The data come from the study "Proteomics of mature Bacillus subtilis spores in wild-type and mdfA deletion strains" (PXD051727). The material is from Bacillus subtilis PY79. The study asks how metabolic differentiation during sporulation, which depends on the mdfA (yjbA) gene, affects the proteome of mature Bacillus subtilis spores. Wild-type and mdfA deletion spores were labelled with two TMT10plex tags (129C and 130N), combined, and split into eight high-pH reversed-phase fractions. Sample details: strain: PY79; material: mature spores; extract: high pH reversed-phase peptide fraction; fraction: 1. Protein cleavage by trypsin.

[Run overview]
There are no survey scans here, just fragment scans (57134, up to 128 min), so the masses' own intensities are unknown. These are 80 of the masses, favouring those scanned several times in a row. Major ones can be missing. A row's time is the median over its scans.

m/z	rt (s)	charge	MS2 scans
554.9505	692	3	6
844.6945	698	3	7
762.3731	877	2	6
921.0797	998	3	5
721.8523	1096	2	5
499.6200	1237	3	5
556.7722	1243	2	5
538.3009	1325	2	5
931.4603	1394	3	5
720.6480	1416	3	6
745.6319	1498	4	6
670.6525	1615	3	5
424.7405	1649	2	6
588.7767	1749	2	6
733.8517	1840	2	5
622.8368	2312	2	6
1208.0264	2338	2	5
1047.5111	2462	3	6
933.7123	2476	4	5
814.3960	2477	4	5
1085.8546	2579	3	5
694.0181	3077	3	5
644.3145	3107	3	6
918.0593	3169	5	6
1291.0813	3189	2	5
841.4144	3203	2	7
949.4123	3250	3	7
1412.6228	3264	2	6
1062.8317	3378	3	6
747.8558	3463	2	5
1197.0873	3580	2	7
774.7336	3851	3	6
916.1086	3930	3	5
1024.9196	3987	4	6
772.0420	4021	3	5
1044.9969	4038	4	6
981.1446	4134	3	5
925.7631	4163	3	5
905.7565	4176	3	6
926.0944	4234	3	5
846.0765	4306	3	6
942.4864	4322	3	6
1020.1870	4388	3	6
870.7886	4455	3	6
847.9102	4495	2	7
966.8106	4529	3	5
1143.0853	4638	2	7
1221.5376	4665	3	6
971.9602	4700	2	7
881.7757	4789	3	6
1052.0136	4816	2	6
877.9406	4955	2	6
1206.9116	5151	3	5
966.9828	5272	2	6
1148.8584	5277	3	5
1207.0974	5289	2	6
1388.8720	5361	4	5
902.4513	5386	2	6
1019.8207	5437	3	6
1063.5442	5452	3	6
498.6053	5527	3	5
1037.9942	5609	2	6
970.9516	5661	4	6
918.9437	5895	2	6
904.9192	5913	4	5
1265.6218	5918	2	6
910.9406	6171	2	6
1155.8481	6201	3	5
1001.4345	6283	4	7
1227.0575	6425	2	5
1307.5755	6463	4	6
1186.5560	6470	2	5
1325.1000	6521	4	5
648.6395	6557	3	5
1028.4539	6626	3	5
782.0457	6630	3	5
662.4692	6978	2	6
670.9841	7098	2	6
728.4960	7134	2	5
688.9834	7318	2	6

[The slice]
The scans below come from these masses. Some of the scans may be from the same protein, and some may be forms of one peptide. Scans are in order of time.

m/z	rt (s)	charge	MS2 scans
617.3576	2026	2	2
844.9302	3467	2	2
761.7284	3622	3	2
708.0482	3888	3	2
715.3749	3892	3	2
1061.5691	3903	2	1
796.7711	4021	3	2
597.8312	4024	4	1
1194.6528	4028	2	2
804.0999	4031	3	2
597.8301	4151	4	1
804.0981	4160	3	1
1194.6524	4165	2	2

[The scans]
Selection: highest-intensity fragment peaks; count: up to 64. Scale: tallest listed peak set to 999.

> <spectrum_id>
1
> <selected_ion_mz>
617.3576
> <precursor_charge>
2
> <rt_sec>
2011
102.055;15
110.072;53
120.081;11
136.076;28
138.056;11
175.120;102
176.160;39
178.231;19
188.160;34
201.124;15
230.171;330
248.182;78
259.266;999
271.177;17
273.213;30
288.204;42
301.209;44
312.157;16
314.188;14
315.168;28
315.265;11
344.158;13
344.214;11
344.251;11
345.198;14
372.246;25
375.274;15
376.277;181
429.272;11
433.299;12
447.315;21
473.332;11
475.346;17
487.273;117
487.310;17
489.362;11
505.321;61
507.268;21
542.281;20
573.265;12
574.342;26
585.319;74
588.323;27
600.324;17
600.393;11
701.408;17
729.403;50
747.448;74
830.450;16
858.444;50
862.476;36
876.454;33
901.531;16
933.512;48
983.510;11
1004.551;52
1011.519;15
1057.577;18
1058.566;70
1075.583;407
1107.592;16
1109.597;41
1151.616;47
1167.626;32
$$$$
Peptide call: (+229.16)-AADELEK(+229.16)
Confidence: 0.98
Runners-up: none
Protein: Pyruvate dehydrogenase E1 component subunit beta (pdhB, P21882)
Interpreted peaks: immonium E 102.06, whole tag 230.17, a1 273.21, b1 301.21, a2 344.25, b2 372.25, y1 376.28, b3 487.27, y2-H2O 487.31, y2 505.32, y3-H2O 600.39, a5 701.41, b5 729.40, y4 747.45, a6 830.45, b6 858.44, y5 862.48, y6 933.51

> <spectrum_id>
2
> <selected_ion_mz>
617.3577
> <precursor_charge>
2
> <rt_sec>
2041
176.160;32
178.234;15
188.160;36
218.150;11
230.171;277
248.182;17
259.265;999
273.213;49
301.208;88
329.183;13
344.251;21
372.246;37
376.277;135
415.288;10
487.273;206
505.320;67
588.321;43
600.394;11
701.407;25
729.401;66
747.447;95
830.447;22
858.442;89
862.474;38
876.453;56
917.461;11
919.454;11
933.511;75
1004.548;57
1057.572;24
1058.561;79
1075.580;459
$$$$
Same precursor as scan 1. Shared peaks include scan 1's b3, b5, b6, y1, y2, y4, y5 and y6.
Peptide call: (+229.16)-AADELEK(+229.16)
Confidence: 0.99
Runners-up: none
Protein: Pyruvate dehydrogenase E1 component subunit beta (pdhB, P21882)
Interpreted peaks: whole tag 230.17, a1 273.21, b1 301.21, a2 344.25, b2 372.25, y1 376.28, b3 487.27, y2 505.32, y3-H2O 600.39, a5 701.41, b5 729.40, y4 747.45, a6 830.45, b6 858.44, y5 862.47, y6 933.51

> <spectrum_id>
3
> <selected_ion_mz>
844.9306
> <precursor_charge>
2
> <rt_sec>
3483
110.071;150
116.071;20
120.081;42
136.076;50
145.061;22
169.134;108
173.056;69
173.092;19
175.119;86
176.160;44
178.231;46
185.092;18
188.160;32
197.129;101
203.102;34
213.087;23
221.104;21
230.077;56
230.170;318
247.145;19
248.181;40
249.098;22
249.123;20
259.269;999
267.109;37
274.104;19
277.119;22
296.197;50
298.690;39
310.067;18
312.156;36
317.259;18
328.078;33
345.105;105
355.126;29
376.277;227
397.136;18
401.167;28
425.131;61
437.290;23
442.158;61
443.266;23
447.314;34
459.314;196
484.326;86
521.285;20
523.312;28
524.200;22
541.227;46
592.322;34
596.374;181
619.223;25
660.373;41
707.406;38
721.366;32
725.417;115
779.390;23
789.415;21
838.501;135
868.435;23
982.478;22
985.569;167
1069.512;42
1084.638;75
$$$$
Peptide call: DNDPVVFLEHM(+15.99)K(+229.16)
Confidence: 0.99
Runners-up: none
Protein: Pyruvate dehydrogenase E1 component subunit beta (pdhB, P21882)
Interpreted peaks: immonium H 110.07, immonium F 120.08, b2 230.08, whole tag 230.17, b3-NH3 328.08, b3 345.11, y1 376.28, b4-NH3 425.13, b4 442.16, y2-CH4SO 459.31, y2 523.31, b5-NH3 524.20, b5 541.23, y3-CH4SO 596.37, y3 660.37, y4-CH4SO 725.42, y4 789.42, y5-CH4SO 838.50, y6-CH4SO 985.57, y7-CH4SO 1084.64

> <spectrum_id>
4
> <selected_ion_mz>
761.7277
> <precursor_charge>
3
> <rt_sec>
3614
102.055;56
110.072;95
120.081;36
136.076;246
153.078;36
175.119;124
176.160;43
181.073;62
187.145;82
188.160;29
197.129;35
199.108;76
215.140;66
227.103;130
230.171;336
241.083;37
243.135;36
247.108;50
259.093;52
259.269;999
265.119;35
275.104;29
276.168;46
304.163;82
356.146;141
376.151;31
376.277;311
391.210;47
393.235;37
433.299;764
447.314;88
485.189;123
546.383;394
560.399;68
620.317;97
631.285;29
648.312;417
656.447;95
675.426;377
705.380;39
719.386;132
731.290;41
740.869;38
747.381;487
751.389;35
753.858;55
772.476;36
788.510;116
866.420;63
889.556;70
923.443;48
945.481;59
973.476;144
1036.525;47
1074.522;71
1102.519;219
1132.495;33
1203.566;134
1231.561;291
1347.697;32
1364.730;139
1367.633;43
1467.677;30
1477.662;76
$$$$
Peptide call: SFRQEVPEEEYTIELGK(+229.16)
Confidence: 0.99
Runners-up: none
Protein: Pyruvate dehydrogenase E1 component subunit beta (pdhB, P21882)
Interpreted peaks: immonium E 102.06, immonium F 120.08, immonium Y 136.08, int TI-CO 187.15, int VP 197.13, int PE-CO 199.11, int TI 215.14, int PE 227.10, whole tag 230.17, int EE-H2O 241.08, int IE 243.14, int YT-H2O 247.11, int EE 259.09, int YT 265.12, int PEE 356.15, y1 376.28, b3 391.21, y2 433.30, int PEEE 485.19, y3 546.38, a5 620.32, b5-NH3 631.29, b5 648.31, y4 675.43, a6 719.39, b6 747.38, y5 788.51, y6 889.56, a8 945.48, b8 973.48, a9 1074.52, b9 1102.52, a10 1203.57, b10 1231.56, b12-H2O 1477.66

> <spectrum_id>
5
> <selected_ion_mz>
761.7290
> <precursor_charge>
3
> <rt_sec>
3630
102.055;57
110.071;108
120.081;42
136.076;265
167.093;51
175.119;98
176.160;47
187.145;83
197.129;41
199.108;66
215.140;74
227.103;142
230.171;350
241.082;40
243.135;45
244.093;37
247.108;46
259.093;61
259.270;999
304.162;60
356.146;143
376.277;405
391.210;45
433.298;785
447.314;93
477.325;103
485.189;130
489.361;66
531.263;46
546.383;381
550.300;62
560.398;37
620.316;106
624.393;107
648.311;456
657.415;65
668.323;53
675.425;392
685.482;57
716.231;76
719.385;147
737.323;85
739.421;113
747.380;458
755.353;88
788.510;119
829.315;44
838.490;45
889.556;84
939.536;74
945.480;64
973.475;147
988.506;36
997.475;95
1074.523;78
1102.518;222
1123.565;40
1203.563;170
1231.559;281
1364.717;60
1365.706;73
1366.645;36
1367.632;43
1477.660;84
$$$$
Same precursor as scan 4 and at about the same time. Recurring here: scan 4's b9, b10, y1, y2, y3, y4, y5 and y6.
Peptide call: SFRQEVPEEEYTIELGK(+229.16)
Confidence: 0.99
Runners-up: none
Protein: Pyruvate dehydrogenase E1 component subunit beta (pdhB, P21882)
Interpreted peaks: immonium E 102.06, immonium F 120.08, immonium Y 136.08, int TI-CO 187.15, int VP 197.13, int PE-CO 199.11, int TI 215.14, int PE 227.10, whole tag 230.17, int EE-H2O 241.08, int IE 243.14, int EE 259.09, int PEE 356.15, y1 376.28, b3 391.21, y2 433.30, int PEEE 485.19, y3 546.38, a5 620.32, b5 648.31, y4-H2O 657.42, y4 675.43, a6 719.39, b6 747.38, y5 788.51, y6 889.56, a8 945.48, b8 973.48, a9 1074.52, b9 1102.52, a10 1203.56, b10 1231.56, b12-H2O 1477.66

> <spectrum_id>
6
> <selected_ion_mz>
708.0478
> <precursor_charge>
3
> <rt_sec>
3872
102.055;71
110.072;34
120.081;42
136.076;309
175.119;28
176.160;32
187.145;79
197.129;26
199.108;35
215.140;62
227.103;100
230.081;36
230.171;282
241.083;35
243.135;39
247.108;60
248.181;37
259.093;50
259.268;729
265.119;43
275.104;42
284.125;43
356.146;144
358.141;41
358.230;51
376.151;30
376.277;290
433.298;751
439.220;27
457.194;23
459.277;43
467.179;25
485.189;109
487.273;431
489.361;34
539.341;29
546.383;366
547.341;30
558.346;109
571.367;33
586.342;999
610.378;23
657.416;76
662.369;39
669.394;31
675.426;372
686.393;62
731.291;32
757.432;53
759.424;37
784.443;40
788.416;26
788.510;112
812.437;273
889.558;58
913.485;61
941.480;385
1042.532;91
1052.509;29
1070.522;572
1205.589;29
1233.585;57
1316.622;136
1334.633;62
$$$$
Relative to scan 4, this peptide measures about 161.04 Da lighter. Shared peaks include that scan's y1, y2, y3, y4, y5 and y6. Moved by the same mass: that scan's b5 to 487.27 (b2 here), b6 to 586.34 (b3 here), b8 to 812.44 (b5 here), b9 to 941.48 (b6 here), b10 to 1070.52 (b7 here).
Peptide call: (+229.16)-QEVPEEEYTIELGK(+229.16)
Confidence: 0.99
Runners-up: none
Protein: Pyruvate dehydrogenase E1 component subunit beta (pdhB, P21882)
Interpreted peaks: immonium E 102.06, immonium Y 136.08, int TI-CO 187.15, int VP 197.13, int PE-CO 199.11, int TI 215.14, int PE 227.10, whole tag 230.17, int EE-H2O 241.08, int IE 243.14, int YT-H2O 247.11, int EE 259.09, int YT 265.12, int PEE 356.15, b1 358.23, y1 376.28, y2 433.30, a2 459.28, int PEEE 485.19, b2 487.27, y3 546.38, a3 558.35, b3 586.34, y4-H2O 657.42, y4 675.43, a5 784.44, y5 788.51, b5 812.44, y6 889.56, a6 913.49, b6 941.48, a7 1042.53, b7-H2O 1052.51, b7 1070.52, a8 1205.59, b8 1233.59, b9-H2O 1316.62, b9 1334.63

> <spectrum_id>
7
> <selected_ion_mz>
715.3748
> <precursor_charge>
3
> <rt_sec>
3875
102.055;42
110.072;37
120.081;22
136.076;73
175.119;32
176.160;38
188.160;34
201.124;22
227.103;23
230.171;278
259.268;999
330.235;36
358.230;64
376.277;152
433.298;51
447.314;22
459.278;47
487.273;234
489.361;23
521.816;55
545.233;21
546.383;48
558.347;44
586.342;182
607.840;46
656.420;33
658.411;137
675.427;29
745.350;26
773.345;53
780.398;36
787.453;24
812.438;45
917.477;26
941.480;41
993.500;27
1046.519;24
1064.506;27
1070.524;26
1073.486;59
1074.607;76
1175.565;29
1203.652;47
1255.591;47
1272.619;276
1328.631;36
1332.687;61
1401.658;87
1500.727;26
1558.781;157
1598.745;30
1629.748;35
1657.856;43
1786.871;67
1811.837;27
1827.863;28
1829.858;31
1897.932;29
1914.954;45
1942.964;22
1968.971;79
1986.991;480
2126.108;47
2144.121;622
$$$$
Peptide call: unidentified

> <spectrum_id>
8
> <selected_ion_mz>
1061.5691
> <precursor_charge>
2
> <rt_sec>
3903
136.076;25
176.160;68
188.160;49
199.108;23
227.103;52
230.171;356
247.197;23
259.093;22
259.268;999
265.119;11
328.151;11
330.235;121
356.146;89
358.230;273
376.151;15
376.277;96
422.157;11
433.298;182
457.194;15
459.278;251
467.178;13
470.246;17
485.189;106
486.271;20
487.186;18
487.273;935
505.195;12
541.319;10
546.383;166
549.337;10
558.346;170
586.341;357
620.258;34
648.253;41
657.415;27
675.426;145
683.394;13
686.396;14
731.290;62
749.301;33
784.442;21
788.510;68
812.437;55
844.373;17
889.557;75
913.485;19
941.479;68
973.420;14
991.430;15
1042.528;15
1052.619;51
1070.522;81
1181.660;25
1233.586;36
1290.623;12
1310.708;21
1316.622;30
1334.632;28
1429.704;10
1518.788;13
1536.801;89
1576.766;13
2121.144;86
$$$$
Same neutral mass as scan 6, at another charge. Recurring here: that scan's b8, b9, y1, y2, y3, y4, y5 and y6.
Peptide call: (+229.16)-QEVPEEEYTIELGK(+229.16)
Confidence: 0.99
Runners-up: none
Protein: Pyruvate dehydrogenase E1 component subunit beta (pdhB, P21882)
Interpreted peaks: immonium Y 136.08, int PE-CO 199.11, int PE 227.10, whole tag 230.17, int EE 259.09, int YT 265.12, a1 330.24, int PEE 356.15, b1 358.23, y1 376.28, int EEY 422.16, y2 433.30, a2 459.28, b2-NH3 470.25, int PEEE 485.19, b2 487.27, y3 546.38, a3 558.35, b3 586.34, int PEEEY 648.25, y4-H2O 657.42, y4 675.43, b4 683.39, int PEEEYT 749.30, a5 784.44, y5 788.51, b5 812.44, y6 889.56, a6 913.49, b6 941.48, a7 1042.53, y7 1052.62, b7 1070.52, y8 1181.66, b8 1233.59, y9 1310.71, b9-H2O 1316.62, b9 1334.63, b10-H2O 1429.70, y11-H2O 1518.79, y11 1536.80, b11 1576.77

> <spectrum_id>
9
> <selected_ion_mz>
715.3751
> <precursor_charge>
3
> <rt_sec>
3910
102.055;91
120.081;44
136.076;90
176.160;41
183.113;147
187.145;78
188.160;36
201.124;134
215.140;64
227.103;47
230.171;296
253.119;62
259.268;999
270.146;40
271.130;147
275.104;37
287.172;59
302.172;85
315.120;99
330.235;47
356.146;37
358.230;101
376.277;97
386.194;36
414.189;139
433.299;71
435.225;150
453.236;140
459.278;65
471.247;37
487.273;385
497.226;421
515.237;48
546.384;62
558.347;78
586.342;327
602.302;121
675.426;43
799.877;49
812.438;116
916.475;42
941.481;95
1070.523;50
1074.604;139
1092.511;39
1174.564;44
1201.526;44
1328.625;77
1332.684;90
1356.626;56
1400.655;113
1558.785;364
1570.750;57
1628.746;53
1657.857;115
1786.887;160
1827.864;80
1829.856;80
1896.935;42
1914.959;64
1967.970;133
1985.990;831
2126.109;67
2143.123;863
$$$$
Against scan 8, this peptide measures about 21.98 Da heavier. Recurring here: that scan's b2, b3, b5, b6, y1, y2, y3 and y4. Shifted by that mass: scan 8's b7 to 1092.51, b9 to 1356.63, y9 to 1332.68, y11 to 1558.79.
Peptide call: (+229.16)-QEVPEEEYTIELGK(+229.16) plus a sodium ion in place of a proton (+21.982 Da), site not determined
Confidence: 0.90
Runners-up: none
Protein: Pyruvate dehydrogenase E1 component subunit beta (pdhB, P21882)
Interpreted peaks: immonium E 102.06, immonium Y 136.08, whole tag 230.17, a1 330.24, int PEE 356.15, b1 358.23, y1 376.28, y2 433.30, a2 459.28, b2 487.27, y3 546.38, a3 558.35, b3 586.34, y4 675.43, b5 812.44, b6 941.48, b7 1092.51, a9 1328.63, y9 1332.68, b9 1356.63, y11 1558.79, y12 1657.86, y13 1786.89

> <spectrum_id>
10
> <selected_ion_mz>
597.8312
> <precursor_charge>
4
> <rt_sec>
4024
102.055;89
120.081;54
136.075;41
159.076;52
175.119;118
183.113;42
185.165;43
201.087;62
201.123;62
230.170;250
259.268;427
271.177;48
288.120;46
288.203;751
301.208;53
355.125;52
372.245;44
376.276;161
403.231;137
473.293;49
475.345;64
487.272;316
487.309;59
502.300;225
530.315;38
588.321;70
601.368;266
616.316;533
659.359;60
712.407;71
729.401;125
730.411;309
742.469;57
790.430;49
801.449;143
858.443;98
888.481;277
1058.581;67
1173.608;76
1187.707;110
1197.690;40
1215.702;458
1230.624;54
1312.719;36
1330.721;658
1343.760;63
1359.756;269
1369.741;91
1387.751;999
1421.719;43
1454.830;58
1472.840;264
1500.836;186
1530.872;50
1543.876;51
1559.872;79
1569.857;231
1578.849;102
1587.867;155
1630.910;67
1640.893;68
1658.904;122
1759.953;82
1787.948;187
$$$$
Against scan 2, this peptide measures about 1154.59 Da heavier. Recurring here: that scan's b1, b2, b3, b5 and b6. Shifted by that mass: scan 2's y1 to 1530.87 (y12 here).
Peptide call: (+229.16)-AADELEK(+229.16)DGISAEVVDLR
Confidence: 0.99
Runners-up: none
Protein: Pyruvate dehydrogenase E1 component subunit beta (pdhB, P21882)
Interpreted peaks: immonium E 102.06, int SA 159.08, y1 175.12, int IS-H2O 183.11, int AE 201.09, int IS 201.12, whole tag 230.17, y2-NH3 271.18, int SAE 288.12, y2 288.20, b1 301.21, b2 372.25, y3 403.23, int K(+229.16)D 473.29, b3 487.27, int EK(+229.16) 487.31, y4 502.30, int K(+229.16)DG 530.32, a4 588.32, y5 601.37, b4 616.32, int EK(+229.16)DG 659.36, y6-H2O 712.41, b5 729.40, y6 730.41, y7 801.45, b6 858.44, y8 888.48, y10 1058.58, y11 1173.61, a7 1187.71, b7-H2O 1197.69, b7 1215.70, b8-H2O 1312.72, b8 1330.72, a9 1359.76, b9-H2O 1369.74, b9 1387.75, a10 1472.84, b10 1500.84, y12 1530.87, a11 1559.87, b11-H2O 1569.86, b11 1587.87, a12 1630.91, b12-H2O 1640.89, b12 1658.90, a13 1759.95, b13 1787.95

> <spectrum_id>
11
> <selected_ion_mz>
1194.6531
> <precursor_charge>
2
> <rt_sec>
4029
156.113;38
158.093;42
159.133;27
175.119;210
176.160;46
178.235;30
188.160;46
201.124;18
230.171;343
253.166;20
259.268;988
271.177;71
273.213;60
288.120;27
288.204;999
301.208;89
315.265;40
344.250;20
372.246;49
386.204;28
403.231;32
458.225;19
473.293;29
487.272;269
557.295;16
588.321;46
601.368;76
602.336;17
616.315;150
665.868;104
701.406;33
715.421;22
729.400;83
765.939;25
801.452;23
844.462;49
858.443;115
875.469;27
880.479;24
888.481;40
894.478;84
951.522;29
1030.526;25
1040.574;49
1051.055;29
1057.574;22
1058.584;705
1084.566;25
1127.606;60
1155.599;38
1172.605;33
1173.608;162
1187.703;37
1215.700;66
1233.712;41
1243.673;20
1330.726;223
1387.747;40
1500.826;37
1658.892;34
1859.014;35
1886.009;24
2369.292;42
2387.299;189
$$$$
The same neutral mass as scan 10, at another charge and at about the same time. Shared peaks include that scan's y1, y2, y3, y5, y7, y8, y10 and y11.
Peptide call: (+229.16)-AADELEK(+229.16)DGISAEVVDLR
Confidence: 0.99
Runners-up: none
Protein: Pyruvate dehydrogenase E1 component subunit beta (pdhB, P21882)
Interpreted peaks: y1-NH3 158.09, y1 175.12, int IS 201.12, whole tag 230.17, y2-NH3 271.18, a1 273.21, int SAE 288.12, y2 288.20, b1 301.21, a2 344.25, b2 372.25, y3-NH3 386.20, y3 403.23, int K(+229.16)D 473.29, b3 487.27, a4 588.32, y5 601.37, int EK(+229.16)D 602.34, b4 616.32, a5 701.41, int LEK(+229.16)D 715.42, b5 729.40, y12 2+ 765.94, y7 801.45, b6 858.44, y8 888.48, b13 2+ 894.48, y15 2+ 951.52, y10-H2O 1040.57, b16 2+ 1051.06, y10 1058.58, y11-H2O 1155.60, y11 1173.61, a7 1187.70, b7 1215.70, b8 1330.73, b9 1387.75, b10 1500.83, b12 1658.89

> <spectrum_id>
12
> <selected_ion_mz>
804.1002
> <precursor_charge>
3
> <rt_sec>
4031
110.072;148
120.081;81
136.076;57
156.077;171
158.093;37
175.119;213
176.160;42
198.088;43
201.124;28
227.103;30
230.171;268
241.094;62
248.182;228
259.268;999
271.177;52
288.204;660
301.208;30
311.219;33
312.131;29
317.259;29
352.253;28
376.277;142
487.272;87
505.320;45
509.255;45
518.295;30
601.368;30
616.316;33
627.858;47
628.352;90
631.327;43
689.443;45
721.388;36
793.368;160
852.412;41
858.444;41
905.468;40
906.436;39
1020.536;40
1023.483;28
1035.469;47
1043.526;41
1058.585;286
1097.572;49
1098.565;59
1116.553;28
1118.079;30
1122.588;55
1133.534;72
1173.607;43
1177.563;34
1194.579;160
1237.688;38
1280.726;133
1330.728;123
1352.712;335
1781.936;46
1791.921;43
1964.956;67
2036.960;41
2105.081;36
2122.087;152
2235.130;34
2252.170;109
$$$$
Peptide call: (+229.16)-AADELEK(+229.16)DGISAEVVDLR + a sodium ion in place of a proton (+21.982 Da) (site open)
Confidence: 0.40
Runners-up: none
Protein: Pyruvate dehydrogenase E1 component subunit beta (pdhB, P21882), if the peptide is right
Interpreted peaks: y1-NH3 158.09, y1 175.12, whole tag 230.17, y2-NH3 271.18, y2 288.20, b1 301.21, b3 487.27, y5 601.37, b4 616.32, b13 2+ 905.47, y10 1058.59, y11 1173.61, b7 1237.69, b8 1352.71, b13-H2O 1791.92, b16-H2O 2105.08

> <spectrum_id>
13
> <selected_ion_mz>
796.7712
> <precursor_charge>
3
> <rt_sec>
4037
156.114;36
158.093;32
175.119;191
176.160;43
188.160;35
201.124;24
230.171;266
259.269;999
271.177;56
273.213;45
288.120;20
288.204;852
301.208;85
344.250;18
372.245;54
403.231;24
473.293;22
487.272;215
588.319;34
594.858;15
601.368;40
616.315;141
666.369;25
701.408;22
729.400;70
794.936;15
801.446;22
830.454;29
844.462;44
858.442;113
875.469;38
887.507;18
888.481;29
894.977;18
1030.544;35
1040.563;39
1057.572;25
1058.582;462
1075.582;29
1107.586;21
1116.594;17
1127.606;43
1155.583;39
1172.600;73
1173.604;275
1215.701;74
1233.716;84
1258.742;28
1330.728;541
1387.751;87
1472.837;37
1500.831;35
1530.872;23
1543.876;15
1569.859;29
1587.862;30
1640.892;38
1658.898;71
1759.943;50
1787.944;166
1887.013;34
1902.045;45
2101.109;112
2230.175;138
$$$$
Same neutral mass as scan 11, in a different charge state and at about the same time. The peaks in common include that scan's y1, y2, y3, y5, y7, y8, y10 and y11.
Peptide call: (+229.16)-AADELEK(+229.16)DGISAEVVDLR
Confidence: 0.99
Runners-up: none
Protein: Pyruvate dehydrogenase E1 component subunit beta (pdhB, P21882)
Interpreted peaks: y1-NH3 158.09, y1 175.12, int IS 201.12, whole tag 230.17, y2-NH3 271.18, a1 273.21, int SAE 288.12, y2 288.20, b1 301.21, a2 344.25, b2 372.25, y3 403.23, int K(+229.16)D 473.29, b3 487.27, a4 588.32, y5 601.37, b4 616.32, a5 701.41, b5 729.40, y7 801.45, y13 2+ 830.45, b6 858.44, y8 888.48, y10 1058.58, y11 1173.60, b7 1215.70, b8 1330.73, b9 1387.75, a10 1472.84, b10 1500.83, y12 1530.87, b11-H2O 1569.86, b11 1587.86, b12-H2O 1640.89, b12 1658.90, a13 1759.94, b13 1787.94, b14 1887.01, y15 1902.05, b16 2101.11

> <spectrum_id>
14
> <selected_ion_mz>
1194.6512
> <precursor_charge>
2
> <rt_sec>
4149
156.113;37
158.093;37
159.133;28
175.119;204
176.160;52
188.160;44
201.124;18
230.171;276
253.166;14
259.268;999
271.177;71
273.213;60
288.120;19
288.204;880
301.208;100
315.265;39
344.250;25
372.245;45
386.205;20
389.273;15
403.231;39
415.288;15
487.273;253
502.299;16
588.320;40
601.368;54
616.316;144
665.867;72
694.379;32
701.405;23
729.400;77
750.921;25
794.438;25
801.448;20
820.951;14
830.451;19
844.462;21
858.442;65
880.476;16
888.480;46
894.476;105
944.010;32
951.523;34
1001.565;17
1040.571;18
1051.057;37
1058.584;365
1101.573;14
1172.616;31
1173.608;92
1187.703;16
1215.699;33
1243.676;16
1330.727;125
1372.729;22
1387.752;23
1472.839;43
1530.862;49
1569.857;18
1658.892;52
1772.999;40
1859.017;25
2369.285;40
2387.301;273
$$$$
The same precursor as scan 11, but 2 min later. Shared peaks include that scan's y2, y3, y5, y7, y8, y10, y11 and y15 2+.
Peptide call: (+229.16)-AADELEK(+229.16)DGISAEVVDLR
Confidence: 0.99
Runners-up: none
Protein: Pyruvate dehydrogenase E1 component subunit beta (pdhB, P21882)
Interpreted peaks: y1-NH3 158.09, y1 175.12, int IS 201.12, whole tag 230.17, y2-NH3 271.18, a1 273.21, int SAE 288.12, y2 288.20, b1 301.21, a2 344.25, b2 372.25, y3-NH3 386.21, y3 403.23, b3 487.27, y4 502.30, a4 588.32, y5 601.37, b4 616.32, b9 2+ 694.38, a5 701.41, b5 729.40, b10 2+ 750.92, b11 2+ 794.44, y7 801.45, b12-H2O 2+ 820.95, a6 830.45, b6 858.44, y8 888.48, b13 2+ 894.48, b14 2+ 944.01, y15 2+ 951.52, y9 1001.57, y10-H2O 1040.57, b16 2+ 1051.06, y10 1058.58, y11 1173.61, a7 1187.70, b7 1215.70, b8 1330.73, b9 1387.75, y12 1530.86, b11-H2O 1569.86, b12 1658.89, y14 1773.00

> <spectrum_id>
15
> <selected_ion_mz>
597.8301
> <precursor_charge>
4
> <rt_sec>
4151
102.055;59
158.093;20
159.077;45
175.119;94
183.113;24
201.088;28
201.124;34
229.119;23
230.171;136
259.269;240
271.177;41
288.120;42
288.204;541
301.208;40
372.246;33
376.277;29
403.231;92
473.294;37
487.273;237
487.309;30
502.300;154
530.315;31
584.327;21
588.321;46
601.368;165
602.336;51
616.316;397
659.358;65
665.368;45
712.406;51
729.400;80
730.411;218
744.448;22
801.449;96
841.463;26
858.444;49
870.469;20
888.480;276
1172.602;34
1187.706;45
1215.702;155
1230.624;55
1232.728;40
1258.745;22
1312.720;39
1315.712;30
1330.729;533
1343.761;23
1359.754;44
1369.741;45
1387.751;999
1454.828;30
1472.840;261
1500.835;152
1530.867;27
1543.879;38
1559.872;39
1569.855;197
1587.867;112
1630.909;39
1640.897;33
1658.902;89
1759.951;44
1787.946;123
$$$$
The same neutral mass as scan 11, in a different charge state, but 2 min later. Recurring here: scan 11's b10, b12, y1, y2, y3, y5, y7 and y8.
Peptide call: (+229.16)-AADELEK(+229.16)DGISAEVVDLR
Confidence: 0.99
Runners-up: none
Protein: Pyruvate dehydrogenase E1 component subunit beta (pdhB, P21882)
Interpreted peaks: immonium E 102.06, y1-NH3 158.09, int SA 159.08, y1 175.12, int IS-H2O 183.11, int AE 201.09, int IS 201.12, int EV 229.12, whole tag 230.17, y2-NH3 271.18, int SAE 288.12, y2 288.20, b1 301.21, b2 372.25, y3 403.23, int K(+229.16)D 473.29, b3 487.27, int EK(+229.16) 487.31, y4 502.30, int K(+229.16)DG 530.32, int EK(+229.16)D-H2O 584.33, a4 588.32, y5 601.37, int EK(+229.16)D 602.34, b4 616.32, int EK(+229.16)DG 659.36, y6-H2O 712.41, b5 729.40, y6 730.41, y7 801.45, b6 858.44, y8-H2O 870.47, y8 888.48, a7 1187.71, b7 1215.70, b8-H2O 1312.72, b8 1330.73, a9 1359.75, b9-H2O 1369.74, b9 1387.75, a10 1472.84, b10 1500.84, y12 1530.87, a11 1559.87, b11-H2O 1569.86, b11 1587.87, a12 1630.91, b12-H2O 1640.90, b12 1658.90, a13 1759.95, b13 1787.95

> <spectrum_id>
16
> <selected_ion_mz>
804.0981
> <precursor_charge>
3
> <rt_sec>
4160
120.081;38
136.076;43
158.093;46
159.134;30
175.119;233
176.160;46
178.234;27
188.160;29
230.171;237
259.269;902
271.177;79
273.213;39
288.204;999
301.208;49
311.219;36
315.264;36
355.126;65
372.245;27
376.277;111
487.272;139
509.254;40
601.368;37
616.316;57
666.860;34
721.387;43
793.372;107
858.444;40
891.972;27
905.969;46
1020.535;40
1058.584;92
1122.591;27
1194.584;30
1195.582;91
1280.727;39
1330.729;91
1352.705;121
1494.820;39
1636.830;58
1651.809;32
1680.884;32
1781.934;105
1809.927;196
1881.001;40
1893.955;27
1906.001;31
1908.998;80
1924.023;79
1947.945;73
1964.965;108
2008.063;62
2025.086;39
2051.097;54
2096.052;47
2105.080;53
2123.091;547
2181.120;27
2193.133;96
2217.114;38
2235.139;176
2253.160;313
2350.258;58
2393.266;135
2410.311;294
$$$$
Compared with scan 10, this peptide measures about 21.98 Da heavier. The peaks in common include scan 10's b2, b3, b4, b6, y1, y2, y5 and y10. Moved by the same mass: scan 10's b8 to 1352.71, b12 to 1680.88, b13 to 1809.93.
Peptide call: (+229.16)-AADELEK(+229.16)DGISAEVVDLR and a sodium ion in place of a proton (+21.982 Da), position not fixed by the fragments
Confidence: 0.90
Runners-up: none
Protein: Pyruvate dehydrogenase E1 component subunit beta (pdhB, P21882)
Interpreted peaks: y1-NH3 158.09, y1 175.12, whole tag 230.17, y2-NH3 271.18, a1 273.21, y2 288.20, b1 301.21, b2 372.25, b3 487.27, y5 601.37, b4 616.32, b6 858.44, y10 1058.58, b8 1352.71, b12 1680.88, a13 1781.93, b13 1809.93, a14 1881.00, y15-H2O 1906.00, b14 1909.00, y15 1924.02, b15 2008.06, b16-H2O 2105.08, b16 2123.09

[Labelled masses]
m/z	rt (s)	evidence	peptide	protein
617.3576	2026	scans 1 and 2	(+229.16)-AADELEK(+229.16)	pdhB
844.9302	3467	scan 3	DNDPVVFLEHM(+15.99)K(+229.16)	pdhB
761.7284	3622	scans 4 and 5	SFRQEVPEEEYTIELGK(+229.16)	pdhB
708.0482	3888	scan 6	(+229.16)-QEVPEEEYTIELGK(+229.16)	pdhB
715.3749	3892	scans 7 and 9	(+229.16)-QEVPEEEYTIELGK(+229.16) plus a sodium ion in place of a proton (+21.982 Da), site not determined	pdhB
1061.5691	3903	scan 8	(+229.16)-QEVPEEEYTIELGK(+229.16)	pdhB
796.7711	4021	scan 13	(+229.16)-AADELEK(+229.16)DGISAEVVDLR	pdhB
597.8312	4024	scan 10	(+229.16)-AADELEK(+229.16)DGISAEVVDLR	pdhB
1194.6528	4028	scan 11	(+229.16)-AADELEK(+229.16)DGISAEVVDLR	pdhB
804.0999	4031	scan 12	(+229.16)-AADELEK(+229.16)DGISAEVVDLR plus a sodium ion in place of a proton (+21.982 Da), site not determined (only a guess)	pdhB, if the peptide is right
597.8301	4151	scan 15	(+229.16)-AADELEK(+229.16)DGISAEVVDLR	pdhB
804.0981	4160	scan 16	(+229.16)-AADELEK(+229.16)DGISAEVVDLR with a sodium ion in place of a proton (+21.982 Da) (unlocalised)	pdhB
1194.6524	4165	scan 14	(+229.16)-AADELEK(+229.16)DGISAEVVDLR	pdhB

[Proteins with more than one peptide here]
- Scans 1, 2, 3, 4, 5, 6, 8, 9, 10, 11, 13, 14, 15 and 16: 5 peptides of Pyruvate dehydrogenase E1 component subunit beta (pdhB, P21882). These scans cover residues 164-175, 179-195 and 220-237 of its 325 residues. Scan 12 may belong here too.